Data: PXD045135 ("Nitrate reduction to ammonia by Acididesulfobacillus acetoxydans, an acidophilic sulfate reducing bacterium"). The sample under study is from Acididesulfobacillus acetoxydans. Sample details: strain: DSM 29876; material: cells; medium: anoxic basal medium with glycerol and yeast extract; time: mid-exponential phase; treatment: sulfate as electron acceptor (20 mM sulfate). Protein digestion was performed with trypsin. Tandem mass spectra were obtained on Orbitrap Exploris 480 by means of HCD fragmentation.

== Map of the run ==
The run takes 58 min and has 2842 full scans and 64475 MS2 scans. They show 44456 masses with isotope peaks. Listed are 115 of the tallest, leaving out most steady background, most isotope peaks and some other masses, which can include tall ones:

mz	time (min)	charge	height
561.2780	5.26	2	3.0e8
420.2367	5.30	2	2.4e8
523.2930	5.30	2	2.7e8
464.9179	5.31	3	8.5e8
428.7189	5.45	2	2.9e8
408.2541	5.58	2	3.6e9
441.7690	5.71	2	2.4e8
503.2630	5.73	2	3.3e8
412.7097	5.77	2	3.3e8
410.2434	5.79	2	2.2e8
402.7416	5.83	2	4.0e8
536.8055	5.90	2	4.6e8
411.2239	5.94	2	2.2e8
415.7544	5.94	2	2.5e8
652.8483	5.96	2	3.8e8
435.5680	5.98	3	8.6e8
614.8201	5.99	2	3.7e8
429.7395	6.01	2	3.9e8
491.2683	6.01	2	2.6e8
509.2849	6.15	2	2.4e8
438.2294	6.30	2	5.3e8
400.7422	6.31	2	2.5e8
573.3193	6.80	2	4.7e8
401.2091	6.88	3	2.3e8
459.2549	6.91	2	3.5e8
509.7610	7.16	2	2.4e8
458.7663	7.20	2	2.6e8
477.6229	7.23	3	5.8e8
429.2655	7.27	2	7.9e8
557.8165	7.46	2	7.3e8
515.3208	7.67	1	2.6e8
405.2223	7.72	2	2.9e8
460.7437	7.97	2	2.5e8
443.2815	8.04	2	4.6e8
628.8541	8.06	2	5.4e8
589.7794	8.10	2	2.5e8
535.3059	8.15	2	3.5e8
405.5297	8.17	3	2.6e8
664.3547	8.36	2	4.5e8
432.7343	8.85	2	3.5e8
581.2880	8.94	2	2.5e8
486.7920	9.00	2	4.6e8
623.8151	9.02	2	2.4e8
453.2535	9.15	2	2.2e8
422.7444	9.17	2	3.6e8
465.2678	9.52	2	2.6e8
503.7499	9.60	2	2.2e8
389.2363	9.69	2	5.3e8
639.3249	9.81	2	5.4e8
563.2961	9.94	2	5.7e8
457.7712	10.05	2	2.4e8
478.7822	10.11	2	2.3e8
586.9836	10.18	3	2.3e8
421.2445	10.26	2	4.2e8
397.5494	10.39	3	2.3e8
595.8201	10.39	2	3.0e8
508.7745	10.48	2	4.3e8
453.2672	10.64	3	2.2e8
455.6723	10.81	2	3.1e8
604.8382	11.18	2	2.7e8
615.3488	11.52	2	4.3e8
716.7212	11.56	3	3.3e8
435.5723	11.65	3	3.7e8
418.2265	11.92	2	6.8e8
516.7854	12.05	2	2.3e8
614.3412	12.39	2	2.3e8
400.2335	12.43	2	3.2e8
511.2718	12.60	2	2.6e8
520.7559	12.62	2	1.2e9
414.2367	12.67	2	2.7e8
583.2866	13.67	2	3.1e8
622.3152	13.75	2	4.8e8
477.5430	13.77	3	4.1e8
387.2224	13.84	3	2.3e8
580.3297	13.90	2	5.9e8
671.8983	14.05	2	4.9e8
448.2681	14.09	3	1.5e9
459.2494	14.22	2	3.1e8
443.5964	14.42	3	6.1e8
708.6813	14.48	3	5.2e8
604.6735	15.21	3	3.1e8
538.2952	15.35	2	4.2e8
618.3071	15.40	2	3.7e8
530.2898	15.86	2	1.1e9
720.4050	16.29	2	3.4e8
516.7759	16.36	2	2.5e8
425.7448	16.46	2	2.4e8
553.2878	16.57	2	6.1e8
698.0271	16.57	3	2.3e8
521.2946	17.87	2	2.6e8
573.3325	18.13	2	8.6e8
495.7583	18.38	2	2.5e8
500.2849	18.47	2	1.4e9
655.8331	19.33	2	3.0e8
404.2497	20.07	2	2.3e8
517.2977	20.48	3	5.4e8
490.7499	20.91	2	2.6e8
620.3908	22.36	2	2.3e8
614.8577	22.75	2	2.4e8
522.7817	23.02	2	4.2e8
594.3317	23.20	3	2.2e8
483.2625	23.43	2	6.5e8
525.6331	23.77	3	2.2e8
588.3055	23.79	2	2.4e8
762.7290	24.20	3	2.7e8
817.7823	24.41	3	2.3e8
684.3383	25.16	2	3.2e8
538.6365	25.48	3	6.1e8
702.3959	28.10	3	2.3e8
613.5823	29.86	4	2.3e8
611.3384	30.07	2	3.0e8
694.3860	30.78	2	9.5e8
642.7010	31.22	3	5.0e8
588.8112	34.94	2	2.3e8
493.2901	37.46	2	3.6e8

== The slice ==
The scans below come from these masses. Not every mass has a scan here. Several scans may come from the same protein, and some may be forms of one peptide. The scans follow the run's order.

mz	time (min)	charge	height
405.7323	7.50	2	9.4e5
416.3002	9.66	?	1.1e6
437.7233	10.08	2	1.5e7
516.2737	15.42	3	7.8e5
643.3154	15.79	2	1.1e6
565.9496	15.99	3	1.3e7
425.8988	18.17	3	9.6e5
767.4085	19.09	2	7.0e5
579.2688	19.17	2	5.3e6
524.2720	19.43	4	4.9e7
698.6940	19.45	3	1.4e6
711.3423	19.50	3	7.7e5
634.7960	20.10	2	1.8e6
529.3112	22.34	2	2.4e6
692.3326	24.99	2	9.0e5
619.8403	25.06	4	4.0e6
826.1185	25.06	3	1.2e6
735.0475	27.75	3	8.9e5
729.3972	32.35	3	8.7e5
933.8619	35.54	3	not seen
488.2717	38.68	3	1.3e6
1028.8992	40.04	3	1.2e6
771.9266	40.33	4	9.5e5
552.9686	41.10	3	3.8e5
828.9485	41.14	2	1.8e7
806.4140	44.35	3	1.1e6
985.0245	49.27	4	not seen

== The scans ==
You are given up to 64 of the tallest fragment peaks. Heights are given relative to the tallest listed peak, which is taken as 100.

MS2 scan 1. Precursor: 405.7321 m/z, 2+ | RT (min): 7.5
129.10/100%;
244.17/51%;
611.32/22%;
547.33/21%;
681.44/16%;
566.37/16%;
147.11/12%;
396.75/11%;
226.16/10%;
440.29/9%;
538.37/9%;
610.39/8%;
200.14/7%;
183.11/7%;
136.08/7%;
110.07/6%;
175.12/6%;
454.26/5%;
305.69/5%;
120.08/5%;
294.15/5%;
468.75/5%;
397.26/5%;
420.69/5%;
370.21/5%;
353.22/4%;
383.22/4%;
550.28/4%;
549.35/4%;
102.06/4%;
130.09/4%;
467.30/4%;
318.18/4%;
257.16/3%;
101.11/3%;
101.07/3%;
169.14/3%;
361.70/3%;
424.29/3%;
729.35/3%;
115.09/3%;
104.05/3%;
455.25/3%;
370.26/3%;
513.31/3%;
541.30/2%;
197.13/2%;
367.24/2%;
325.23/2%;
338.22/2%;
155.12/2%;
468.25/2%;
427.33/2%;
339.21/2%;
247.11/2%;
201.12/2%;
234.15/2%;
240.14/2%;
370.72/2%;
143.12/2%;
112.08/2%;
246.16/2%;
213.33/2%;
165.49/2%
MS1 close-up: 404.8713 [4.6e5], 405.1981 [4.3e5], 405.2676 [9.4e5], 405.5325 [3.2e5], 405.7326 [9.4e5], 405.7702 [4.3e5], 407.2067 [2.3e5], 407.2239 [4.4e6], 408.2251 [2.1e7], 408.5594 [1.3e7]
Ion assignments: {"147.11": "y1 +K", "294.15": "y2 +M[Oxidation]", "611.32": "y5 +GFL", "370.21": "y6^2 +K", "200.14": "b2 +AK", "257.16": "b3 +G", "129.10": "y1-H2O", "130.09": "y1-NH3", "547.33": "y5-CH4SO", "361.70": "y6-NH3^2", "183.11": "b2-NH3", "240.14": "b3-NH3", "101.11": "K immonium", "104.05": "M immonium", "120.08": "F immonium"}
Match: AKGFLM[Oxidation]K
Probability correct: 98%
Protein: CO-methylating acetyl-CoA synthase (DEACI_1304, A0A8S0WGF2)
Probable second peptide in the scan: KAGIPVPK, charge 2, m/z 405.27; its peaks: y2 244.17, y4 440.29, b5 467.30, y6 610.39, y7 681.44

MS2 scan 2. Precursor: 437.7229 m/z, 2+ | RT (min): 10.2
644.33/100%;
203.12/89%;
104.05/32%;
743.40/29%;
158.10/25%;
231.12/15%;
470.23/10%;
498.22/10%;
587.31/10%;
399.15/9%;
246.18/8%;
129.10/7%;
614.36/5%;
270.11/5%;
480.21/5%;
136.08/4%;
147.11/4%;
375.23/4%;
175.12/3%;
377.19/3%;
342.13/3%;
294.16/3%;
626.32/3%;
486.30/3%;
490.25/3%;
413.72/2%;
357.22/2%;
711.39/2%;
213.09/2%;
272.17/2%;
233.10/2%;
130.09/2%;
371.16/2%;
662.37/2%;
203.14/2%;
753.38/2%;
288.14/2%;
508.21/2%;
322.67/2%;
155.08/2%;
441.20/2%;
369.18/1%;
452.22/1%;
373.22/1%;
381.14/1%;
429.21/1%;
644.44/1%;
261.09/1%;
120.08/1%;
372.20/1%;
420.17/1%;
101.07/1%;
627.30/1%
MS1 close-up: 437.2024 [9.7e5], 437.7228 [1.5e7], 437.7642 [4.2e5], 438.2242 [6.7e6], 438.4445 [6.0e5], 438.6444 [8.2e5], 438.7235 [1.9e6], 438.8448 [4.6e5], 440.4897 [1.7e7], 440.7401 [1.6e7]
Ion assignments: {"147.11": "y1 +K", "246.18": "y2 +V", "375.23": "y3 +E", "490.25": "y4 +D", "587.31": "y5 +P", "294.16": "y5^2", "644.33": "y6 +G", "322.67": "y6^2", "743.40": "y7 +V", "372.20": "y7^2", "231.12": "b2 +MV", "288.14": "b3 +G", "129.10": "y1-H2O", "130.09": "y1-NH3", "357.22": "y3-H2O", "626.32": "y6-H2O", "627.30": "y6-NH3", "203.12": "a2", "429.21": "p-NH3^2", "155.08": "int. GP", "213.09": "int. PD", "270.11": "int. GPD", "342.13": "int. PDE", "369.18": "int. VGPD", "399.15": "int. GPDE", "441.20": "int. PDEV", "104.05": "M immonium"}
Match: MVGPDEVK
Probability correct: 99%
Protein: CO-methylating acetyl-CoA synthase (DEACI_1304, A0A8S0WGF2)

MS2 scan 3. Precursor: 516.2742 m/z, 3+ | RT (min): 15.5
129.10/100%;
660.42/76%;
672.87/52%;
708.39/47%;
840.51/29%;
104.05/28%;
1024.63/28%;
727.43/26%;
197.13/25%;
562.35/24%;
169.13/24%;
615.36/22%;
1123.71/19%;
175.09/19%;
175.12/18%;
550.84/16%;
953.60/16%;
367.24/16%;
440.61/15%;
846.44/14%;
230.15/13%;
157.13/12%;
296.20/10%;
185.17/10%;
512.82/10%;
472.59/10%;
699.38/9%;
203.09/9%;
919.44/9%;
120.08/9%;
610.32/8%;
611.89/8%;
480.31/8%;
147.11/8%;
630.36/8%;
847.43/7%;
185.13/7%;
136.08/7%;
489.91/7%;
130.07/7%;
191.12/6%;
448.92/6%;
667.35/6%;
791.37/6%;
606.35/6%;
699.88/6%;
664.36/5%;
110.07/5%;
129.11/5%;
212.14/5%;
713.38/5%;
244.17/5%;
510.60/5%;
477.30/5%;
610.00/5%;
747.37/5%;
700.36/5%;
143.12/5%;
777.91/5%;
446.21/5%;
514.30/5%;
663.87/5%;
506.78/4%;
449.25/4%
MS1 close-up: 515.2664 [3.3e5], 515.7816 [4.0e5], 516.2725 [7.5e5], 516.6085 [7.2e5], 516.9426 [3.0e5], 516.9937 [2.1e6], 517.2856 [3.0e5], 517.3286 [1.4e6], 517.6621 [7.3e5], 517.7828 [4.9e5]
Ion assignments: {"175.12": "y1 +R", "550.84": "y10^2", "615.36": "y11^2 +E", "672.87": "y12^2 +D", "708.39": "y13^2 +A", "472.59": "y13^3", "203.09": "b2 +MA", "699.38": "y6-H2O", "606.35": "y11-H2O^2", "663.87": "y12-H2O^2", "699.88": "y13-NH3^2", "175.09": "a2", "510.60": "p-NH3^3", "104.05": "M immonium", "129.11": "R immonium"}
Match: MADEAAKLTGLRDR
Probability correct: 90%
Protein: Cysteine desulfurase IscS (iscS, A0A8S0WNZ6)

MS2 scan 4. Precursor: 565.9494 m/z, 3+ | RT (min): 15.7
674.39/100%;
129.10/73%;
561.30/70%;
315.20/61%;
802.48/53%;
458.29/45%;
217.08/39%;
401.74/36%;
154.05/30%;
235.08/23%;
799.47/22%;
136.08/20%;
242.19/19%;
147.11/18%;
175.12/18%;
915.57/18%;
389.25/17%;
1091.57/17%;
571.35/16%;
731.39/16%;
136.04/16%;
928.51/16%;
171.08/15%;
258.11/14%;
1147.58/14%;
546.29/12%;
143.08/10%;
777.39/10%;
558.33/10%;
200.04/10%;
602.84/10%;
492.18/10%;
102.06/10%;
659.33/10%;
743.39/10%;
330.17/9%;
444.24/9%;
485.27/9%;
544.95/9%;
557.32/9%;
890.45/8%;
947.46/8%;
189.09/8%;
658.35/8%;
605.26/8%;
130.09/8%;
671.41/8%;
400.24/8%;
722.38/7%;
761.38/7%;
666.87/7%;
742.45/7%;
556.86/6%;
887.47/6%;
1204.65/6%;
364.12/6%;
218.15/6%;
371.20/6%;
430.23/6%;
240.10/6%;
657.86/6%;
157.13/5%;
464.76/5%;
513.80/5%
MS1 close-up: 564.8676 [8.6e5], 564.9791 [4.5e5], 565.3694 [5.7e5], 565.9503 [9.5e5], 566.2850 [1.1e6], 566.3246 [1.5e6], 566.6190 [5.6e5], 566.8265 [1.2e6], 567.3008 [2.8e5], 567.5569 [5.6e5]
Ion assignments: {"147.11": "y1 +K", "218.15": "y2 +A", "315.20": "y3 +P", "430.23": "y4 +D", "558.33": "y5 +K", "742.45": "y7 +AI", "799.47": "y8 +G", "400.24": "y8^2", "928.51": "y9 +E", "464.76": "y9^2", "1091.57": "y10 +Y", "546.29": "y10^2", "1204.65": "y11 +I", "602.84": "y11^2", "666.87": "y12^2 +Q", "731.39": "y13^2 +E", "235.08": "b2 +SM[Oxidation]", "364.12": "b3 +E", "492.18": "b4 +Q", "605.26": "b5 +I", "129.10": "y1-H2O", "130.09": "y1-NH3", "657.86": "y12-H2O^2", "658.35": "y12-NH3^2", "722.38": "y13-H2O^2", "171.08": "b2-CH4SO", "240.10": "int. EGA-H2O", "258.11": "int. EGA", "371.20": "int. EQI", "102.06": "E immonium", "136.08": "Y immonium"}
Match: SM[Oxidation]EQIYEGAIKDPAK
Probability correct: 99%
Protein: CO-methylating acetyl-CoA synthase (DEACI_1304, A0A8S0WGF2)
Probable second peptide in the scan: SEIKIGDTLR, charge 2, m/z 566.32; its peaks: y1 175.12, b2 217.08, b3 330.17, y3 389.25, y5 561.30, b5 571.35, y6 674.39, b7 743.39, y7 802.48, y8 915.57

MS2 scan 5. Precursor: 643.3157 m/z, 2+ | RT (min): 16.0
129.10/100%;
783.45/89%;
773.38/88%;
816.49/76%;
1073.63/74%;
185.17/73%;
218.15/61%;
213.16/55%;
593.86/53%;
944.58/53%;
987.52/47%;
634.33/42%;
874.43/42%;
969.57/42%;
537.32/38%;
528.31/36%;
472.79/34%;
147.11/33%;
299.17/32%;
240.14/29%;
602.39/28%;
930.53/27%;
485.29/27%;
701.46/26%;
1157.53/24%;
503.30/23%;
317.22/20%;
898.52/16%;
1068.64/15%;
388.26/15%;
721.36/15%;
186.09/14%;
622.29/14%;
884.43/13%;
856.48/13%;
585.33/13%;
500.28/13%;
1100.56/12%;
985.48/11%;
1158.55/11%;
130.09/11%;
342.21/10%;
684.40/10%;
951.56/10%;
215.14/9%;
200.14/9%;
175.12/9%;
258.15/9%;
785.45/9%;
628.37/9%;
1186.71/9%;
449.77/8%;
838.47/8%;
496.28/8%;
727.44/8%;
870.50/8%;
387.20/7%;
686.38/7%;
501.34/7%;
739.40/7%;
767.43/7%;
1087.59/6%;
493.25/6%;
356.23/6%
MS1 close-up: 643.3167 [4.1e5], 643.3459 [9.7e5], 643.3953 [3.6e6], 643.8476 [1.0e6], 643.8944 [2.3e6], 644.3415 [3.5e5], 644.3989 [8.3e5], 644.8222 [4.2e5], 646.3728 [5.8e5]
Ion assignments: {"175.12": "y1 +R", "493.25": "y5", "622.29": "y6 +E", "721.36": "y7 +V", "884.43": "y8 +Y", "985.48": "y9 +T", "1157.53": "y11 +GD"}
Match: KGDTYVEFGGGR
Probability correct: 90%
Protein: CO-methylating acetyl-CoA synthase (DEACI_1304, A0A8S0WGF2)
Probable second peptide in the scan: VLEKDVTLAVAK, charge 2, m/z 643.40; its peaks: y1 147.11, b2 213.16, y2 218.15, y3 317.22, b3 342.21, y4 388.26, y5 501.34, y6 602.39, b6 684.40, y7 701.46, b7 785.45, y8 816.49, b8 898.52, y9 944.58, b9 969.57, b10 1068.64, y10 1073.63, y11 1186.71

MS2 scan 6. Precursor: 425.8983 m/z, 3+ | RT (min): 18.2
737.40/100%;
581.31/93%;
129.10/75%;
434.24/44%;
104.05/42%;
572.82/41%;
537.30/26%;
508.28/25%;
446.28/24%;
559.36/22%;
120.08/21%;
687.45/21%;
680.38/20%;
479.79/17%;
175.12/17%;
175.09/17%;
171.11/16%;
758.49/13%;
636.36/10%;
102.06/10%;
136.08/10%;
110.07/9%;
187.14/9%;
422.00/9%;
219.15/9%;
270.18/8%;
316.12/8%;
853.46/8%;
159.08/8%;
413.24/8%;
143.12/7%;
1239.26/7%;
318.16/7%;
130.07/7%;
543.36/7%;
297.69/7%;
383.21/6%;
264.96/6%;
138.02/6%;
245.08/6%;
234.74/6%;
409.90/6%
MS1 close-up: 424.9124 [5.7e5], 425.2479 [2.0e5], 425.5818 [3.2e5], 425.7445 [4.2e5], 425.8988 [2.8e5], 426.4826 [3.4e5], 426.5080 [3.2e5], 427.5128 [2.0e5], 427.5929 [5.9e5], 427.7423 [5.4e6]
Compared with scan 3, the neutral mass is about 271.13 Da lighter. Shared peaks include that scan's y1. Shifted by that mass, divided by the ion's charge: that scan's y11^2 to 479.79 (y9^2 here), y12^2 to 537.30 (y10^2 here), y13^2 to 572.82 (y11^2 here).
Ion assignments: {"175.12": "y1 +R", "446.28": "y4 +TGL", "559.36": "y5 +L", "687.45": "y6 +K", "758.49": "y7 +A", "479.79": "y9^2 +EA", "537.30": "y10^2 +D", "572.82": "y11^2 +A", "175.09": "a2", "316.12": "int. ADE", "102.06": "E immonium", "104.05": "M immonium"}
Match: MADEAAKLTGLR
Probability correct: 99%
Protein: Cysteine desulfurase IscS (iscS, A0A8S0WNZ6)

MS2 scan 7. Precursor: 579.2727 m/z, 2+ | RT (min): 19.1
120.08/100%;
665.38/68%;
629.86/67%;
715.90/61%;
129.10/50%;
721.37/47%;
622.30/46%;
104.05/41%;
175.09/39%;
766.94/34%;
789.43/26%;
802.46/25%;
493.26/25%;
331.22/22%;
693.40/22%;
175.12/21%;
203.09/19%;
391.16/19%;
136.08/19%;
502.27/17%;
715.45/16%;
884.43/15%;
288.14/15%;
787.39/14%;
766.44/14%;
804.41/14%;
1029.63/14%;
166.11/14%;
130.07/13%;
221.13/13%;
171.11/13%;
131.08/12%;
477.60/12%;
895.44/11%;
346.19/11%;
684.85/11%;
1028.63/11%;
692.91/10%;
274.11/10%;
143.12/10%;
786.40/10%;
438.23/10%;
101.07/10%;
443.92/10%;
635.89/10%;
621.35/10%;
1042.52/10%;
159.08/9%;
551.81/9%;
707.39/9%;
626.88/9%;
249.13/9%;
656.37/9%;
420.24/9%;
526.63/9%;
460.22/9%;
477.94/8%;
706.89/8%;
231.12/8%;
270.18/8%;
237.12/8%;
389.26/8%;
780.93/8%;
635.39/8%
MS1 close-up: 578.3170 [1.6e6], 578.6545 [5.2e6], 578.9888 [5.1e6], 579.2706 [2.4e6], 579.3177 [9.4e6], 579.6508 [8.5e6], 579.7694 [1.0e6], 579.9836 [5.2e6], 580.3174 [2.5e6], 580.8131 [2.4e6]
Relative to scan 5, this peptide measures about 128.09 Da lighter. Shared peaks include scan 5's y1, y5, y6, y7 and y8.
Ion assignments: {"175.12": "y1 +R", "346.19": "y4 +GGG", "493.26": "y5 +F", "622.30": "y6 +E", "721.37": "y7 +V", "884.43": "y8 +Y", "274.11": "b3 +GDT", "391.16": "int. EFGG", "120.08": "F immonium", "136.08": "Y immonium"}
Match: GDTYVEFGGGR
Probability correct: 90%
Protein: CO-methylating acetyl-CoA synthase (DEACI_1304, A0A8S0WGF2)

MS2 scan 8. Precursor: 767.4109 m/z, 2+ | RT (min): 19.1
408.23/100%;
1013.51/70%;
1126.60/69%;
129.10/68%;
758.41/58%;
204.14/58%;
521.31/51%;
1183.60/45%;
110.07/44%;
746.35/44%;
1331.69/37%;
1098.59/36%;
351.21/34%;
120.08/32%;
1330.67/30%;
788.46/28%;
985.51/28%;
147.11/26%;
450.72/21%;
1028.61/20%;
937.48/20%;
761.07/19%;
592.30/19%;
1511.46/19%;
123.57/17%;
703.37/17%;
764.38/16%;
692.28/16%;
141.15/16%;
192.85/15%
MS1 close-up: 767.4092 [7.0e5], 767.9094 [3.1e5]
Ion assignments: {"147.11": "y1 +K", "204.14": "y2 +G", "351.21": "y3 +F", "408.23": "y4 +G", "521.31": "y5 +I", "788.46": "y8 +PGI", "746.35": "b7", "450.72": "b9^2 +PG", "1013.51": "b10 +I", "1126.60": "b11 +I", "1183.60": "b12 +G", "592.30": "b12^2", "1330.67": "b13 +F", "129.10": "y1-H2O", "985.51": "a10", "1098.59": "a11", "758.41": "p-H2O^2", "120.08": "F immonium"}
Match: RSGTENTPGIIGFGK
Probability correct: 99%
Protein: Cysteine desulfurase IscS (iscS, A0A8S0WNZ6)

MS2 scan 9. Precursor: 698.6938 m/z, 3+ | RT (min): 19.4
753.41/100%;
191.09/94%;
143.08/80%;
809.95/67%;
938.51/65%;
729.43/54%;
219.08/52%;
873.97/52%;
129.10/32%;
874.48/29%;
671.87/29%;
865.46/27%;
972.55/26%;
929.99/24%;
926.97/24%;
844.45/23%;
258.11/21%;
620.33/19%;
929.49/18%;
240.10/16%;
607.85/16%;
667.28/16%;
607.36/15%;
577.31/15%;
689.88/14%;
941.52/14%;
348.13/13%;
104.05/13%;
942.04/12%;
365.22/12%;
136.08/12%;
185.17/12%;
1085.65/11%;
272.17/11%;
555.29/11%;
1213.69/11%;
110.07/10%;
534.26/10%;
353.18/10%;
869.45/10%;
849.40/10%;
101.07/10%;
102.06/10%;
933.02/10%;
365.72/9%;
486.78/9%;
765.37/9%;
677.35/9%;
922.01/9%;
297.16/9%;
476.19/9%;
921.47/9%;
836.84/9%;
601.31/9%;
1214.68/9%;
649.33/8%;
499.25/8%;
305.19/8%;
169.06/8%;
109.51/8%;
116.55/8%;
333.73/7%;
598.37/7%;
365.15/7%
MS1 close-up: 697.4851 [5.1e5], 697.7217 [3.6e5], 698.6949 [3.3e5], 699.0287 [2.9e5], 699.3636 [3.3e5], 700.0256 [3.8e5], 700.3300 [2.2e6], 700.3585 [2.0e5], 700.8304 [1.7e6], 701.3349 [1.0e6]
Ion assignments: {"305.19": "y3 +GTK", "729.43": "y7", "365.22": "y7^2", "844.45": "y8 +D", "972.55": "y9 +K", "486.78": "y9^2", "1085.65": "y10 +I", "1213.69": "y12 +GA", "607.36": "y12^2", "671.87": "y13^2 +E", "753.41": "y14^2 +Y", "809.95": "y15^2 +I", "873.97": "y16^2 +Q", "938.51": "y17^2 +E", "219.08": "b2 +SM", "348.13": "b3 +E", "476.19": "b4 +Q", "129.10": "y1-H2O", "865.46": "y16-NH3^2", "929.49": "y17-H2O^2", "929.99": "y17-NH3^2", "191.09": "a2", "240.10": "int. EQ-H2O", "258.11": "int. EQ", "534.26": "int. EQIY", "101.07": "Q immonium", "102.06": "E immonium", "104.05": "M immonium", "136.08": "Y immonium", "607.85": "y12^2 13C"}
Match: SMEQIYEGAIKDPAKQGTK
Probability correct: 99%
Protein: CO-methylating acetyl-CoA synthase (DEACI_1304, A0A8S0WGF2)

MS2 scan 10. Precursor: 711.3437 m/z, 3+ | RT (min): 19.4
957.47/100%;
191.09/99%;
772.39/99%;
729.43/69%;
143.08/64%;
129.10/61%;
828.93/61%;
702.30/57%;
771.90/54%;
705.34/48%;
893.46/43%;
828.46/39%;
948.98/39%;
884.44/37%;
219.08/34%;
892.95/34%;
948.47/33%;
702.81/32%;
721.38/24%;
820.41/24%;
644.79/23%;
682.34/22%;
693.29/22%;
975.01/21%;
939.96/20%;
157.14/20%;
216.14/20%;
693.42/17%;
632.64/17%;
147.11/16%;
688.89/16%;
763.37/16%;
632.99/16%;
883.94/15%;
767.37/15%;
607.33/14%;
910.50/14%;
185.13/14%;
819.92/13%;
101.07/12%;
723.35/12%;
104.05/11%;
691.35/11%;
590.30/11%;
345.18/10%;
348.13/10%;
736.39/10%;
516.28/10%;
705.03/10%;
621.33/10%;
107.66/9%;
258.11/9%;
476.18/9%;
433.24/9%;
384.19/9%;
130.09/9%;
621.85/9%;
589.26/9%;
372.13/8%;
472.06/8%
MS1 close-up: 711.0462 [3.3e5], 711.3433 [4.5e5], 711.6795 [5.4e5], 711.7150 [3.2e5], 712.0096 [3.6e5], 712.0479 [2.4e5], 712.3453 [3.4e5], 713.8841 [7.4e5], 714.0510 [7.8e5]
Ion assignments: {"147.11": "y1 +K", "433.24": "y4 +QGT", "729.43": "y7 +PAK", "772.39": "y14^2", "828.93": "y15^2 +I", "892.95": "y16^2 +Q", "957.47": "y17^2 +E", "219.08": "b2 +SM", "348.13": "b3 +E", "476.18": "b4 +Q", "589.26": "b5 +I", "644.79": "b11^2", "702.30": "b12^2 +D", "129.10": "y1-H2O", "130.09": "y1-NH3", "682.34": "y13-NH3^2", "763.37": "y14-H2O^2", "819.92": "y15-H2O^2", "820.41": "y15-NH3^2", "883.94": "y16-H2O^2", "884.44": "y16-NH3^2", "948.47": "y17-H2O^2", "948.98": "y17-NH3^2", "693.29": "b12-H2O^2", "191.09": "a2", "705.34": "p-H2O^3", "157.14": "int. AI-CO", "185.13": "int. AI", "258.11": "int. EQ", "101.07": "Q immonium", "104.05": "M immonium", "893.46": "y16^2 13C"}
Match: SMEQIYEGAIKDPAKQGTK + a potassium ion in place of a proton (+37.956 Da) (site open)
Probability correct: 40%
Protein: CO-methylating acetyl-CoA synthase (DEACI_1304, A0A8S0WGF2), if the peptide is right

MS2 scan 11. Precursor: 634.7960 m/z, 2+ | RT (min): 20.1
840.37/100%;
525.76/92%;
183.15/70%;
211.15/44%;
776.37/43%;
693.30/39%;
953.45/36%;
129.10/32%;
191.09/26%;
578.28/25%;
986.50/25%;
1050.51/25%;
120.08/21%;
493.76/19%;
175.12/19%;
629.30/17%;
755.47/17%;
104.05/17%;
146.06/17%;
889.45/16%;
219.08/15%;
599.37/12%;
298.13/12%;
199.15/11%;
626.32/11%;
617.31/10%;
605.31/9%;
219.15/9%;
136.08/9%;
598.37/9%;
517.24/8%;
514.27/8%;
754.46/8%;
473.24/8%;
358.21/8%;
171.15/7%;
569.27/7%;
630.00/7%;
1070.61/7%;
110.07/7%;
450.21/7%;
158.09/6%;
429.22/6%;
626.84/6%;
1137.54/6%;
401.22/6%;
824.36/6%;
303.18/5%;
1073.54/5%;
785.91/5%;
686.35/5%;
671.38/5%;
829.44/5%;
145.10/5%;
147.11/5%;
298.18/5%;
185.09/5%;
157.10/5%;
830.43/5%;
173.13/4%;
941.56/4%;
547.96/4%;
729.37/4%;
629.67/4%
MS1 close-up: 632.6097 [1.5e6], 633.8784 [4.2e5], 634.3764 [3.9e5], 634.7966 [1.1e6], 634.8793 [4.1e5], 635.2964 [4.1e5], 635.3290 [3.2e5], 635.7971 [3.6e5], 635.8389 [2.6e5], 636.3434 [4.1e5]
Ion assignments: {"175.12": "y1 +R", "303.18": "y2 +Q", "450.21": "y3 +M[Oxidation]", "578.28": "y4 +Q", "693.30": "y5 +D", "840.37": "y6 +F", "953.45": "y7 +L", "1050.51": "y8 +P", "525.76": "y8^2", "1137.54": "y9 +S", "569.27": "y9^2", "219.08": "b2 +MS", "429.22": "b4 +PL", "158.09": "y1-NH3", "514.27": "y4-CH4SO", "629.30": "y5-CH4SO", "776.37": "y6-CH4SO", "889.45": "y7-CH4SO", "493.76": "y8-CH4SO^2", "517.24": "y8-NH3^2", "1073.54": "y9-CH4SO", "298.13": "b3-H2O", "191.09": "a2", "401.22": "a4", "157.10": "int. SP-CO", "183.15": "int. PL-CO", "185.09": "int. SP", "211.15": "int. PL", "298.18": "int. SPL", "358.21": "int. PLF", "473.24": "int. PLFD", "104.05": "M immonium", "120.08": "F immonium"}
Match: MSPLFDQM[Oxidation]QR
Probability correct: 99%
Protein: Cysteine desulfurase IscS (iscS, A0A8S0WNZ6)

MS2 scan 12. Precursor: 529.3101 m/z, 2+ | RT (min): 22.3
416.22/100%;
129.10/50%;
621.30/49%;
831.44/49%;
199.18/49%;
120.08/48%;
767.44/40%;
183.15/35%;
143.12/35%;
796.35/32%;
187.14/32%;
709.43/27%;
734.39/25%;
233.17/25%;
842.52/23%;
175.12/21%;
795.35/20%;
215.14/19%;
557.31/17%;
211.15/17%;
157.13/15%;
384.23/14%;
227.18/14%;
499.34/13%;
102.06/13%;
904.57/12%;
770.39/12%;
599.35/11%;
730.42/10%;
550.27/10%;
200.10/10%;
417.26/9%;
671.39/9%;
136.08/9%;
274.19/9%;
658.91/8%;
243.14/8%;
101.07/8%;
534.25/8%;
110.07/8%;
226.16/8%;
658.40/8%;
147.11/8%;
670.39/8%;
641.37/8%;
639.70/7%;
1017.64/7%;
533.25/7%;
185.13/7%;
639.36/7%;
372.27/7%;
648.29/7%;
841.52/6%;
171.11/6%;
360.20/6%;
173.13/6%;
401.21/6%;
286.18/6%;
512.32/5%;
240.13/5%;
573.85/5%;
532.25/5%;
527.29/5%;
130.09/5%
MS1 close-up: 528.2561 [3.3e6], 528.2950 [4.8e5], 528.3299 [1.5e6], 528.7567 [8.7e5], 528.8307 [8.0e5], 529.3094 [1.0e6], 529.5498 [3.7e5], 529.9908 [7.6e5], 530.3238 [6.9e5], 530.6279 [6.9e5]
Ion assignments: {"175.12": "y1 +R", "274.19": "y2 +V", "550.27": "y4 +M[Oxidation]E", "621.30": "y5 +A", "734.39": "y6 +L", "831.44": "y7 +P", "416.22": "y7^2", "227.18": "b2 +LI", "532.25": "y4-H2O", "533.25": "y4-NH3", "557.31": "y5-CH4SO", "670.39": "y6-CH4SO", "767.44": "y7-CH4SO", "384.23": "y7-CH4SO^2", "199.18": "a2", "102.06": "E immonium"}
Match: LIPLAM[Oxidation]EVR
Probability correct: 99%
Protein: CO-methylating acetyl-CoA synthase (DEACI_1304, A0A8S0WGF2)

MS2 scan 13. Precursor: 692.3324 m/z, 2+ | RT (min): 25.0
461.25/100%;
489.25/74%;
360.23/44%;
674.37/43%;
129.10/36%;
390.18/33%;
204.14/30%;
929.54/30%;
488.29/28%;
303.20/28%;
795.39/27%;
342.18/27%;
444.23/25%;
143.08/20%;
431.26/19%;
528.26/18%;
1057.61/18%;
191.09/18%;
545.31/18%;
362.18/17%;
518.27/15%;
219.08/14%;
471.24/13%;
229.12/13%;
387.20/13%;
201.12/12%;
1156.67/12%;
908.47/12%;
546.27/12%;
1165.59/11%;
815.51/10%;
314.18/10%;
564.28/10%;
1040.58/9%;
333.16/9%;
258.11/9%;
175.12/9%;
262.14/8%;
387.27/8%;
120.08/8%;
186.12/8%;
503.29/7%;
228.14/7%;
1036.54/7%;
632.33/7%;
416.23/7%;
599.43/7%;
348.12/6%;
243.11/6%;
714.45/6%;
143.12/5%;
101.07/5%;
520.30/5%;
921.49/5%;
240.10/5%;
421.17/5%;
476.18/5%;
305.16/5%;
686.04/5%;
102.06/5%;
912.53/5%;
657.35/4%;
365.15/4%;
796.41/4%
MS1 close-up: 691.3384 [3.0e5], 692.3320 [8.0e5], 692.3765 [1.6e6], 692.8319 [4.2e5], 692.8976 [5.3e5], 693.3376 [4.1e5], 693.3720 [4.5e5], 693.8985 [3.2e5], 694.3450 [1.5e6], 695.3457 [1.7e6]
Relative to scan 9, this peptide measures about 710.41 Da lighter. Recurring here: scan 9's b2, b3 and b4. Moved by the same mass: that scan's y9 to 262.14 (y2 here), y12 to 503.29 (y5 here).
Ion assignments: {"262.14": "y2 +KD", "503.29": "y5 +GAI", "632.33": "y6 +E", "795.39": "y7 +Y", "908.47": "y8 +I", "1036.54": "y9 +Q", "1165.59": "y10 +E", "219.08": "b2 +SM", "348.12": "b3 +E", "476.18": "b4 +Q", "191.09": "a2", "101.07": "Q immonium", "102.06": "E immonium"}
Match: SMEQIYEGAIKD
Probability correct: 90%
Protein: CO-methylating acetyl-CoA synthase (DEACI_1304, A0A8S0WGF2)

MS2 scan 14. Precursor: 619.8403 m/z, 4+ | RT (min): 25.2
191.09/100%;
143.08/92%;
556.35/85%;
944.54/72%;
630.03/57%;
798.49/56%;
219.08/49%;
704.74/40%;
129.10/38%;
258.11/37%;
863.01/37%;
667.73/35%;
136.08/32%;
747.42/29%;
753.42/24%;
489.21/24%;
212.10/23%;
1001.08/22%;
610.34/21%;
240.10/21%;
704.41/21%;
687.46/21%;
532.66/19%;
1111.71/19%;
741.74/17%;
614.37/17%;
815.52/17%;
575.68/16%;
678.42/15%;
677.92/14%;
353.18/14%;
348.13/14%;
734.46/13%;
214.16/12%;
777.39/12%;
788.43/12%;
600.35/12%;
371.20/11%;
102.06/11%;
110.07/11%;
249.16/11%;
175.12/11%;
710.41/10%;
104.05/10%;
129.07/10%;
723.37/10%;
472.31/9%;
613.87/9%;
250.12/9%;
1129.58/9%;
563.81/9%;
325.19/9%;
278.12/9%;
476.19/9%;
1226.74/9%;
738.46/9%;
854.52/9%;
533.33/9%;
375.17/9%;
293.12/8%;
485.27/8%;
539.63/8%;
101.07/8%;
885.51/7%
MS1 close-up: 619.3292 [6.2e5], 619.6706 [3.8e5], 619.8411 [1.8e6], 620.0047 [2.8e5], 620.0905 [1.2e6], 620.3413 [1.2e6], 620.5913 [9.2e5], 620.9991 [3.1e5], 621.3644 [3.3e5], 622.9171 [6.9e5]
Compared with scan 9, this peptide measures about 382.27 Da heavier. The peaks in common include that scan's b2, b3 and b4. Moved by the same mass, divided by the ion's charge: scan 9's y3 to 687.46 (y6 here), y7 to 1111.71 (y10 here), y7^2 to 556.35 (y10^2 here), y8 to 1226.74 (y11 here), y9^2 to 677.92 (y12^2 here).
Ion assignments: {"175.12": "y1 +R", "687.46": "y6", "815.52": "y7 +Q", "472.31": "y8^2 +K", "1111.71": "y10 +PA", "556.35": "y10^2", "1226.74": "y11 +D", "613.87": "y11^2", "677.92": "y12^2 +K", "734.46": "y13^2 +I", "798.49": "y15^2 +GA", "532.66": "y15^3", "863.01": "y16^2 +E", "575.68": "y16^3", "944.54": "y17^2 +Y", "630.03": "y17^3", "1001.08": "y18^2 +I", "667.73": "y18^3", "710.41": "y19^3 +Q", "753.42": "y20^3 +E", "219.08": "b2 +SM", "348.13": "b3 +E", "476.19": "b4 +Q", "191.09": "a2", "129.07": "int. GA", "240.10": "int. EQ-H2O", "258.11": "int. EQ", "293.12": "int. YE", "353.18": "int. EQI-H2O", "371.20": "int. EQI", "101.07": "Q immonium", "102.06": "E immonium", "104.05": "M immonium", "136.08": "Y immonium", "678.42": "y12^2 13C"}
Match: SMEQIYEGAIKDPAKQGTKLLR
Probability correct: 99%
Protein: CO-methylating acetyl-CoA synthase (DEACI_1304, A0A8S0WGF2)

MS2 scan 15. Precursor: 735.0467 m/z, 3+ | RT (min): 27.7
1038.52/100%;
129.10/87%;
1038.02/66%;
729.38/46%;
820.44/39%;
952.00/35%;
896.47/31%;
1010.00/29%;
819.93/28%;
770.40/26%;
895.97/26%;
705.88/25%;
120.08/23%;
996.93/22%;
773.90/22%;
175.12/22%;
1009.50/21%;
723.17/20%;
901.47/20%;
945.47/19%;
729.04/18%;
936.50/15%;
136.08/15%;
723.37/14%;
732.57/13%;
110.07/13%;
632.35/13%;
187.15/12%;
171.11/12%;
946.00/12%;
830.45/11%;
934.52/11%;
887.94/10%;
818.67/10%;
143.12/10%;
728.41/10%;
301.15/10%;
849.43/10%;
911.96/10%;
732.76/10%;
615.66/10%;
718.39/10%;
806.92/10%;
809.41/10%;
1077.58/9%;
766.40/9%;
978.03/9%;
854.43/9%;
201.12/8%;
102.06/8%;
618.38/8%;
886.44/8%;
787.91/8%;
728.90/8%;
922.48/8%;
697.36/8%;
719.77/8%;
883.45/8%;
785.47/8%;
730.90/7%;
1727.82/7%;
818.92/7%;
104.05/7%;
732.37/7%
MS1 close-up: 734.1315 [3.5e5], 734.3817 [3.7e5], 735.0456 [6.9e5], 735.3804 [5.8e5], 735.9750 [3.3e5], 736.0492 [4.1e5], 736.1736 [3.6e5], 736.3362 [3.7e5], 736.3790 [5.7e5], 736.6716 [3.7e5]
Ion assignments: {"175.12": "y1 +R", "936.50": "y8", "632.35": "y12^2", "705.88": "y13^2 +F", "770.40": "y14^2 +E", "819.93": "y15^2 +V", "901.47": "y16^2 +Y", "952.00": "y17^2 +T", "1009.50": "y18^2 +D", "1038.02": "y19^2 +G", "301.15": "b3 +KGD", "697.36": "y13-NH3^2", "729.04": "p-H2O^3", "729.38": "p-NH3^3", "102.06": "E immonium", "120.08": "F immonium", "136.08": "Y immonium", "1038.52": "y19^2 13C"}
Match: KGDTYVEFGGGRTTAFELVR
Probability correct: 99%
Protein: CO-methylating acetyl-CoA synthase (DEACI_1304, A0A8S0WGF2)

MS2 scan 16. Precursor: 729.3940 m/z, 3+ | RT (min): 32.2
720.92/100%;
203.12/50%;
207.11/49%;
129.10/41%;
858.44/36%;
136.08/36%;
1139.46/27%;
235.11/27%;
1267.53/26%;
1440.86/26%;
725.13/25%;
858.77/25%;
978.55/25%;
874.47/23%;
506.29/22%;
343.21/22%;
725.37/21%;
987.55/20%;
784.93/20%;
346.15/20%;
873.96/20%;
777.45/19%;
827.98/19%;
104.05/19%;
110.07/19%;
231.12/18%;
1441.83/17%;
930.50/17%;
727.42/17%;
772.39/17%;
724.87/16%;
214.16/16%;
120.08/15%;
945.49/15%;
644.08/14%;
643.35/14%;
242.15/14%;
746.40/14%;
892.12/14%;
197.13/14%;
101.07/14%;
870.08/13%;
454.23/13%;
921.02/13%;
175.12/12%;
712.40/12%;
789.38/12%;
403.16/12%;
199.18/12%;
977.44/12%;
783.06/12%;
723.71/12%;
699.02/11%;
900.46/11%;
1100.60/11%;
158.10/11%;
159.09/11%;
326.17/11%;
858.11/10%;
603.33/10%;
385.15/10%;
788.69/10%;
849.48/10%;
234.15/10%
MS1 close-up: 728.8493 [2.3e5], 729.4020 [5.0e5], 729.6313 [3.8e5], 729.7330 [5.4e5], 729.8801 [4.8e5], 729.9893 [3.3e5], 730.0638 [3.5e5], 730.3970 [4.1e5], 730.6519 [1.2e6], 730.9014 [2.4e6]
Ion assignments: {"234.15": "y2 +SK", "720.92": "y14^2", "777.45": "y15^2 +I", "827.98": "y16^2 +T", "921.02": "y17^2 +W", "978.55": "y18^2 +D", "231.12": "b2 +MV", "346.15": "b3 +D", "129.10": "y1-H2O", "712.40": "y14-NH3^2", "203.12": "a2", "723.71": "p-NH3^3", "385.15": "int. DWT-H2O", "403.16": "int. DWT", "454.23": "int. PGEAV", "104.05": "M immonium", "159.09": "W immonium"}
Match: MVDWTIPGEAVILGRAKDSK
Probability correct: 90%
Protein: CO-methylating acetyl-CoA synthase (DEACI_1304, A0A8S0WGF2)
Probable second peptide in the scan: QLTPEMAFHLGQAGAYVLSKEHPHPR, charge 4, m/z 729.38; its peaks: y1 175.12, b2 242.15, y4 506.29, y5 643.35, y6 772.39, y9 1100.60

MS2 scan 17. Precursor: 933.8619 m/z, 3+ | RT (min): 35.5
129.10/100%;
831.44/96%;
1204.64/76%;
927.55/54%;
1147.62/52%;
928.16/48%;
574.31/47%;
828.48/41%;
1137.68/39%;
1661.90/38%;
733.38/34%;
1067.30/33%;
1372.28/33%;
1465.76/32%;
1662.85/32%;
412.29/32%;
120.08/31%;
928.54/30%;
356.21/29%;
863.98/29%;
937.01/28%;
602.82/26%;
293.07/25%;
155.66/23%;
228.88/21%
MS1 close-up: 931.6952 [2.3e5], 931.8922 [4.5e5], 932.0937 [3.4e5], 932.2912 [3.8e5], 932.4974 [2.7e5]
Ion assignments: {"1147.62": "y10", "574.31": "y10^2", "1204.64": "y11 +G", "602.82": "y11^2", "1465.76": "y13 +NF", "733.38": "y13^2", "1661.90": "y15 +PV", "831.44": "y15^2", "412.29": "b4", "828.48": "b8", "927.55": "b9 +V", "1137.68": "b11 +PI", "129.10": "y1-H2O", "120.08": "F immonium"}
Match: GIKLTSVEVPIPVNFGPAFEGETIRK isolated at M+1
Probability correct: 90%
Protein: CO-methylating acetyl-CoA synthase (DEACI_1304, A0A8S0WGF2)

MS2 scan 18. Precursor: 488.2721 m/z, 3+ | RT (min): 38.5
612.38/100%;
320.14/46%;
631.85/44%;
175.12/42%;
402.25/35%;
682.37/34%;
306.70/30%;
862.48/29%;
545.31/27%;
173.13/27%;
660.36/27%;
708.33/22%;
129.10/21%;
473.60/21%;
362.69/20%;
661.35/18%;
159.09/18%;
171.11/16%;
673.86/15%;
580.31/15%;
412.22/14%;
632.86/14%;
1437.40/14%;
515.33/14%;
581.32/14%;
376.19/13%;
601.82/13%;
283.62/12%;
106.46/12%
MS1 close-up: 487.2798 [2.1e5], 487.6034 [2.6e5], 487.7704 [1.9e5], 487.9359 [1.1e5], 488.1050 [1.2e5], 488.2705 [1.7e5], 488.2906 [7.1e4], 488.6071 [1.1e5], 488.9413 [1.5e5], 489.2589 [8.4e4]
Ion assignments: {"175.12": "y1 +R", "402.25": "y3 +LN", "515.33": "y4 +I", "612.38": "y5 +P", "306.70": "y5^2", "581.32": "y10^2", "631.85": "y11^2 +T", "682.37": "y12^2 +T", "673.86": "y12-NH3^2", "173.13": "a2", "171.11": "int. LG"}
Match: VTTLGELVPILNR with a calcium ion in place of two protons (+37.947 Da); the site is not settled
Probability correct: 90%
Protein: CO-methylating acetyl-CoA synthase (DEACI_1304, A0A8S0WGF2)

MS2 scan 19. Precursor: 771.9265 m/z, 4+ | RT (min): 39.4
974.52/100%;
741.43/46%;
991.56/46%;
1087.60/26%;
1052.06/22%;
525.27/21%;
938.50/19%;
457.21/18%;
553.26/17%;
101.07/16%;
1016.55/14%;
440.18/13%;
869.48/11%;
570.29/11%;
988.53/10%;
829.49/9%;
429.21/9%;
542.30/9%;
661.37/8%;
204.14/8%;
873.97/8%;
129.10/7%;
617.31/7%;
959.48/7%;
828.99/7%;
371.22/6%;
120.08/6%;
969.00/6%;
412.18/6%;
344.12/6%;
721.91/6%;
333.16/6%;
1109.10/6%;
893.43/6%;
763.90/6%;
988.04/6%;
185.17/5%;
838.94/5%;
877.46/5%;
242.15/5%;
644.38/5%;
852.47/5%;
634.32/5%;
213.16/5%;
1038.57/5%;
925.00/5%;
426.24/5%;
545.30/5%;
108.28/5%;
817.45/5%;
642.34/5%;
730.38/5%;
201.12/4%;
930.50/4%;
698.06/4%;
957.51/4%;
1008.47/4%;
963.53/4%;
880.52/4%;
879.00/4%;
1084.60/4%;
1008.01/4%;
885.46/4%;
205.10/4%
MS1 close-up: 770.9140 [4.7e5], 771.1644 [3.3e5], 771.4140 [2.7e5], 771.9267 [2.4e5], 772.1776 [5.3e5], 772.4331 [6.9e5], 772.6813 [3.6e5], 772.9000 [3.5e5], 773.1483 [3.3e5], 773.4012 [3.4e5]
Ion assignments: {"545.30": "y5", "644.38": "y6 +V", "741.43": "y7 +P", "371.22": "y7^2", "869.48": "y8 +Q", "880.52": "b8", "873.97": "b16^2", "938.50": "b17^2 +E", "988.04": "b18^2 +V", "1016.55": "b19^2 +G", "1052.06": "b20^2 +A", "852.47": "y8-NH3", "426.24": "y8-H2O^2", "661.37": "y13-NH3^2", "1008.01": "b19-NH3^2", "242.15": "int. GAI", "457.21": "int. NNEV", "101.07": "Q immonium"}
Match: AIRPDTILLSVMHANNEVGAIQPVAEIGR
Probability correct: 90%
Protein: Cysteine desulfurase IscS (iscS, A0A8S0WNZ6)

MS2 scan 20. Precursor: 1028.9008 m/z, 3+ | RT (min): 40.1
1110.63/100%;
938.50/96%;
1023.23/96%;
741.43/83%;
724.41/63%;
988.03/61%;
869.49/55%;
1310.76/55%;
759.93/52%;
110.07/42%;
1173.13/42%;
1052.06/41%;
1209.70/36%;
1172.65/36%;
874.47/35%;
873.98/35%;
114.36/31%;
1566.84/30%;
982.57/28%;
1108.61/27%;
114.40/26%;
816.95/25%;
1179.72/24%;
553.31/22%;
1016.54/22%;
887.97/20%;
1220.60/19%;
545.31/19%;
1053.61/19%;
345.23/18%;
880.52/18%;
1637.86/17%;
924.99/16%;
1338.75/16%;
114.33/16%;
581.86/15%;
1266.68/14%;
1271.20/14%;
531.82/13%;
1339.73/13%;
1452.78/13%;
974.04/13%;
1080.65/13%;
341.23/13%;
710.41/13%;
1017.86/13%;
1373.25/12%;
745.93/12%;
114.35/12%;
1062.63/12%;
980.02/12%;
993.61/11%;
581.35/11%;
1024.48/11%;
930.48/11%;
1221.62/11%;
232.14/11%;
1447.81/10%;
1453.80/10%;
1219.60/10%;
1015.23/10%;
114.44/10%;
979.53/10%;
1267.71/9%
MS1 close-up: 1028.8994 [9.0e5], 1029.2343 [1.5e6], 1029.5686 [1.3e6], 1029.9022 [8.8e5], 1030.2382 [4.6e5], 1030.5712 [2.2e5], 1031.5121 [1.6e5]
Same neutral mass as scan 19, in a different charge state. Shared peaks include scan 19's b16^2, b17^2, b18^2, b19^2, b20^2, y5, y7 and y8.
Ion assignments: {"232.14": "y2 +GR", "345.23": "y3 +I", "545.31": "y5 +AE", "741.43": "y7 +PV", "869.49": "y8 +Q", "982.57": "y9 +I", "1053.61": "y10 +A", "1110.63": "y11 +G", "1209.70": "y12 +V", "1338.75": "y13 +E", "1452.78": "y14 +N", "1566.84": "y15 +N", "1637.86": "y16 +A", "887.97": "y17^2 +H", "1266.68": "y24^2", "341.23": "b3 +AIR", "553.31": "b5 +PD", "880.52": "b8 +TIL", "993.61": "b9 +L", "1080.65": "b10 +S", "1179.72": "b11 +V", "1310.76": "b12 +M", "1447.81": "b13 +H", "724.41": "b13^2", "759.93": "b14^2 +A", "816.95": "b15^2 +N", "873.98": "b16^2 +N", "938.50": "b17^2 +E", "988.03": "b18^2 +V", "1016.54": "b19^2 +G", "1052.06": "b20^2 +A", "1108.61": "b21^2 +I", "1172.65": "b22^2 +Q", "1062.63": "b10-H2O", "531.82": "b10-H2O^2", "581.35": "b11-H2O^2", "979.53": "b18-NH3^2", "1023.23": "p-NH3^3", "110.07": "H immonium"}
Match: AIRPDTILLSVMHANNEVGAIQPVAEIGR
Probability correct: 99%
Protein: Cysteine desulfurase IscS (iscS, A0A8S0WNZ6)

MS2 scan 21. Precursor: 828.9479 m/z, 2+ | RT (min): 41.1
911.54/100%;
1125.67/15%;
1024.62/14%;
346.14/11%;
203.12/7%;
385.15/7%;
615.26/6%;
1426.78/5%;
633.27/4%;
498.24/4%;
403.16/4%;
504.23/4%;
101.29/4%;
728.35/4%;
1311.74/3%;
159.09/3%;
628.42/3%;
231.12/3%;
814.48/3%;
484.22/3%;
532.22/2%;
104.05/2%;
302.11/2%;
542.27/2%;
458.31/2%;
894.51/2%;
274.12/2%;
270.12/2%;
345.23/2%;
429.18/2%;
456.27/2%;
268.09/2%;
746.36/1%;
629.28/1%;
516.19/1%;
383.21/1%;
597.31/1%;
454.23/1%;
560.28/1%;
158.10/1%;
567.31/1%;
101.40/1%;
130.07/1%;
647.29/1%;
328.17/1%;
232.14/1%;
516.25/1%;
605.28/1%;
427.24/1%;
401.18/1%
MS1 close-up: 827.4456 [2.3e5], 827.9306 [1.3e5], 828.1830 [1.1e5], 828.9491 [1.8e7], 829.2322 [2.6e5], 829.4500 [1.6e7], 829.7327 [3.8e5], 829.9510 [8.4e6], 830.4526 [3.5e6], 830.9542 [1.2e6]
Compared with scan 16, the neutral mass is about 529.28 Da lighter. The peaks in common include scan 16's b2 and b3. Moved by the same mass, divided by the ion's charge: scan 16's y14^2 to 456.27 (y9^2 here).
Ion assignments: {"232.14": "y2 +GR", "345.23": "y3 +L", "458.31": "y4 +I", "628.42": "y6 +AV", "814.48": "y8 +GE", "911.54": "y9 +P", "456.27": "y9^2", "1024.62": "y10 +I", "1125.67": "y11 +T", "1311.74": "y12 +W", "1426.78": "y13 +D", "231.12": "b2 +MV", "346.14": "b3 +D", "532.22": "b4 +W", "633.27": "b5 +T", "746.36": "b6 +I", "894.51": "y9-NH3", "615.26": "b5-H2O", "728.35": "b6-H2O", "203.12": "a2", "504.23": "a4", "605.28": "a5", "274.12": "int. DW-CO", "302.11": "int. DW", "385.15": "int. DWT-H2O", "403.16": "int. DWT", "454.23": "int. PGEAV", "516.25": "int. DWTI", "567.31": "int. PGEAVI", "104.05": "M immonium", "159.09": "W immonium"}
Match: MVDWTIPGEAVILGR
Probability correct: 99%
Protein: CO-methylating acetyl-CoA synthase (DEACI_1304, A0A8S0WGF2)

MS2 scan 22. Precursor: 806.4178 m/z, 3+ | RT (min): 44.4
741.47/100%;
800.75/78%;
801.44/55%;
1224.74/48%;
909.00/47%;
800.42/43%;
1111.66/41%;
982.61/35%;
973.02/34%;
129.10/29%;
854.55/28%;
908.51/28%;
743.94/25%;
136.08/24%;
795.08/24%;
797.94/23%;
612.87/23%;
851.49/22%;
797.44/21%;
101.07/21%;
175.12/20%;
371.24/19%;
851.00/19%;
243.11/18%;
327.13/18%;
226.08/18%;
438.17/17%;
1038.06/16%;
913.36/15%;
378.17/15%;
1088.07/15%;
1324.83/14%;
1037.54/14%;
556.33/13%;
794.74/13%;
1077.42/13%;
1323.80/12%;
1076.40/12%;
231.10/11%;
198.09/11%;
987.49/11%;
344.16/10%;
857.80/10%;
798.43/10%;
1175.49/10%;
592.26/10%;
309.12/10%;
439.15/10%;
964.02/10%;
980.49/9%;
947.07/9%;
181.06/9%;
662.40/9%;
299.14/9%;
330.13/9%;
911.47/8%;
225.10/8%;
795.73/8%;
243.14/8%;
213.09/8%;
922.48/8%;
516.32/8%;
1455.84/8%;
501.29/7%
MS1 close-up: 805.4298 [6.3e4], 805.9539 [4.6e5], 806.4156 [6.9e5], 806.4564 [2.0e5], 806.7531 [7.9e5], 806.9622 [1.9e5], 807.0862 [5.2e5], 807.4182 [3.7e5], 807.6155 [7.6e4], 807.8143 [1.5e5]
Ion assignments: {"175.12": "y1 +R", "516.32": "y4 +IVE", "741.47": "y6 +PK", "371.24": "y6^2", "854.55": "y7 +L", "982.61": "y8 +Q", "1111.66": "y9 +E", "556.33": "y9^2", "1224.74": "y10 +L", "612.87": "y10^2", "1323.80": "y11 +V", "662.40": "y11^2", "743.94": "y12^2 +Y", "801.44": "y13^2 +D", "851.00": "y14^2 +V", "908.51": "y15^2 +D", "973.02": "y16^2 +E", "1037.54": "y17^2 +E", "1088.07": "y18^2 +T", "243.11": "b2 +QN", "344.16": "b3 +T", "964.02": "y16-H2O^2", "225.10": "b2-H2O", "226.08": "b2-NH3", "327.13": "b3-NH3", "913.36": "b8-H2O", "1076.40": "b9-H2O", "1077.42": "b9-NH3", "1175.49": "b10-H2O", "101.07": "a1", "800.42": "p-H2O^3", "800.75": "p-NH3^3", "213.09": "int. TE-H2O", "231.10": "int. TE", "330.13": "int. DVD", "378.17": "int. VDY", "136.08": "Y immonium", "851.49": "y14^2 13C"}
Match: QNTEEDVDYVLEQLPKIVER
Probability correct: 99%
Protein: Cysteine desulfurase IscS (iscS, A0A8S0WNZ6)

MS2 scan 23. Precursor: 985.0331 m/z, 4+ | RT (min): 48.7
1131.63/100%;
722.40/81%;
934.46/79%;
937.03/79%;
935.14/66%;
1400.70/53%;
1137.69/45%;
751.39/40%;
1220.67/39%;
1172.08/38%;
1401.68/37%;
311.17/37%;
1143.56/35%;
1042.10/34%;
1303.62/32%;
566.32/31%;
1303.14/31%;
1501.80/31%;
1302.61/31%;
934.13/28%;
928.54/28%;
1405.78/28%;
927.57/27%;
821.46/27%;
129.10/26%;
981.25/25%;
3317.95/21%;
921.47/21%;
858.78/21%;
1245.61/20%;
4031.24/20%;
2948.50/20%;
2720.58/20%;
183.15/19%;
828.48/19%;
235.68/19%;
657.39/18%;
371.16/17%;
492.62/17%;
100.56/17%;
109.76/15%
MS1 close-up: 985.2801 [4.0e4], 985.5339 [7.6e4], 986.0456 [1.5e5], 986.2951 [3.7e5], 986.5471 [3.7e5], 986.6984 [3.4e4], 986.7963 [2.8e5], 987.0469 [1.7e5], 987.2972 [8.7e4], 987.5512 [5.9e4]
Ion assignments: {"921.47": "y17^2", "1143.56": "y21^2", "1172.08": "y22^2 +G", "1245.61": "y23^2 +F", "1302.61": "y24^2 +N", "1400.70": "y26^2 +PV", "934.13": "y26^3", "828.48": "b8", "927.57": "b9 +V", "1137.69": "b11 +PI", "311.17": "int. PVN", "934.46": "y26^3 13C"}
Match: GIKLTSVEVPIPVNFGPAFEGETIRKGDTYVEFGGGR
Probability correct: 60%
Protein: CO-methylating acetyl-CoA synthase (DEACI_1304, A0A8S0WGF2), if the peptide is right

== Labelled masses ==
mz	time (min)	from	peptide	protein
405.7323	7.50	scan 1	AKGFLM[Oxidation]K	CO-methylating acetyl-CoA synthase (A0A8S0WGF2)
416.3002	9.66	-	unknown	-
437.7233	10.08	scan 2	MVGPDEVK	CO-methylating acetyl-CoA synthase (A0A8S0WGF2)
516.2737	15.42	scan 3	MADEAAKLTGLRDR	iscS
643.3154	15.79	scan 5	KGDTYVEFGGGR	CO-methylating acetyl-CoA synthase (A0A8S0WGF2)
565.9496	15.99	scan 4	SM[Oxidation]EQIYEGAIKDPAK	CO-methylating acetyl-CoA synthase (A0A8S0WGF2)
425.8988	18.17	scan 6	MADEAAKLTGLR	iscS
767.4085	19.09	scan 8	RSGTENTPGIIGFGK	iscS
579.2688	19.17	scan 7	GDTYVEFGGGR	CO-methylating acetyl-CoA synthase (A0A8S0WGF2)
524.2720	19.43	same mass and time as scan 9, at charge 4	SMEQIYEGAIKDPAKQGTK	CO-methylating acetyl-CoA synthase (A0A8S0WGF2)
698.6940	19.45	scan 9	SMEQIYEGAIKDPAKQGTK	CO-methylating acetyl-CoA synthase (A0A8S0WGF2)
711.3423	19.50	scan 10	SMEQIYEGAIKDPAKQGTK plus a potassium ion in place of a proton (+37.956 Da), site not determined (only a guess)	CO-methylating acetyl-CoA synthase (A0A8S0WGF2), if the peptide is right
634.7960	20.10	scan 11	MSPLFDQM[Oxidation]QR	iscS
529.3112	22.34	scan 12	LIPLAM[Oxidation]EVR	CO-methylating acetyl-CoA synthase (A0A8S0WGF2)
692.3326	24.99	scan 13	SMEQIYEGAIKD	CO-methylating acetyl-CoA synthase (A0A8S0WGF2)
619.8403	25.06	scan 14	SMEQIYEGAIKDPAKQGTKLLR	CO-methylating acetyl-CoA synthase (A0A8S0WGF2)
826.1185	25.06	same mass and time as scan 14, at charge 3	SMEQIYEGAIKDPAKQGTKLLR	CO-methylating acetyl-CoA synthase (A0A8S0WGF2)
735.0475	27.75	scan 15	KGDTYVEFGGGRTTAFELVR	CO-methylating acetyl-CoA synthase (A0A8S0WGF2)
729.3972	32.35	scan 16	MVDWTIPGEAVILGRAKDSK	CO-methylating acetyl-CoA synthase (A0A8S0WGF2)
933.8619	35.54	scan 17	GIKLTSVEVPIPVNFGPAFEGETIRK isolated at M+1	CO-methylating acetyl-CoA synthase (A0A8S0WGF2)
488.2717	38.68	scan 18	VTTLGELVPILNR with a calcium ion in place of two protons (+37.947 Da) (unlocalised)	CO-methylating acetyl-CoA synthase (A0A8S0WGF2)
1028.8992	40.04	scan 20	AIRPDTILLSVMHANNEVGAIQPVAEIGR	iscS
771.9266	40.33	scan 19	AIRPDTILLSVMHANNEVGAIQPVAEIGR	iscS
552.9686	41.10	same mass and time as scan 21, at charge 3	MVDWTIPGEAVILGR	CO-methylating acetyl-CoA synthase (A0A8S0WGF2)
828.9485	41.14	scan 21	MVDWTIPGEAVILGR	CO-methylating acetyl-CoA synthase (A0A8S0WGF2)
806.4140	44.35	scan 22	QNTEEDVDYVLEQLPKIVER	iscS
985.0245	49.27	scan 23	GIKLTSVEVPIPVNFGPAFEGETIRKGDTYVEFGGGR (uncertain)	CO-methylating acetyl-CoA synthase (A0A8S0WGF2), if the peptide is right

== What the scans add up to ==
- Scans 1, 2, 4, 5, 7, 9, 12, 13, 14, 15, 16, 17, 18 and 21: 14 peptides of CO-methylating acetyl-CoA synthase (DEACI_1304, A0A8S0WGF2). These scans cover residues 2-23, 73-85, 145-164, 298-359 and 433-439 of its 726 residues. Scans 10 and 23 may belong here too.
- Scans 3, 6, 8, 11, 19, 20 and 22: 6 peptides of Cysteine desulfurase IscS (iscS, A0A8S0WNZ6). These scans cover residues 136-164, 234-248, 257-270, 358-377 and 381-390 of its 395 residues.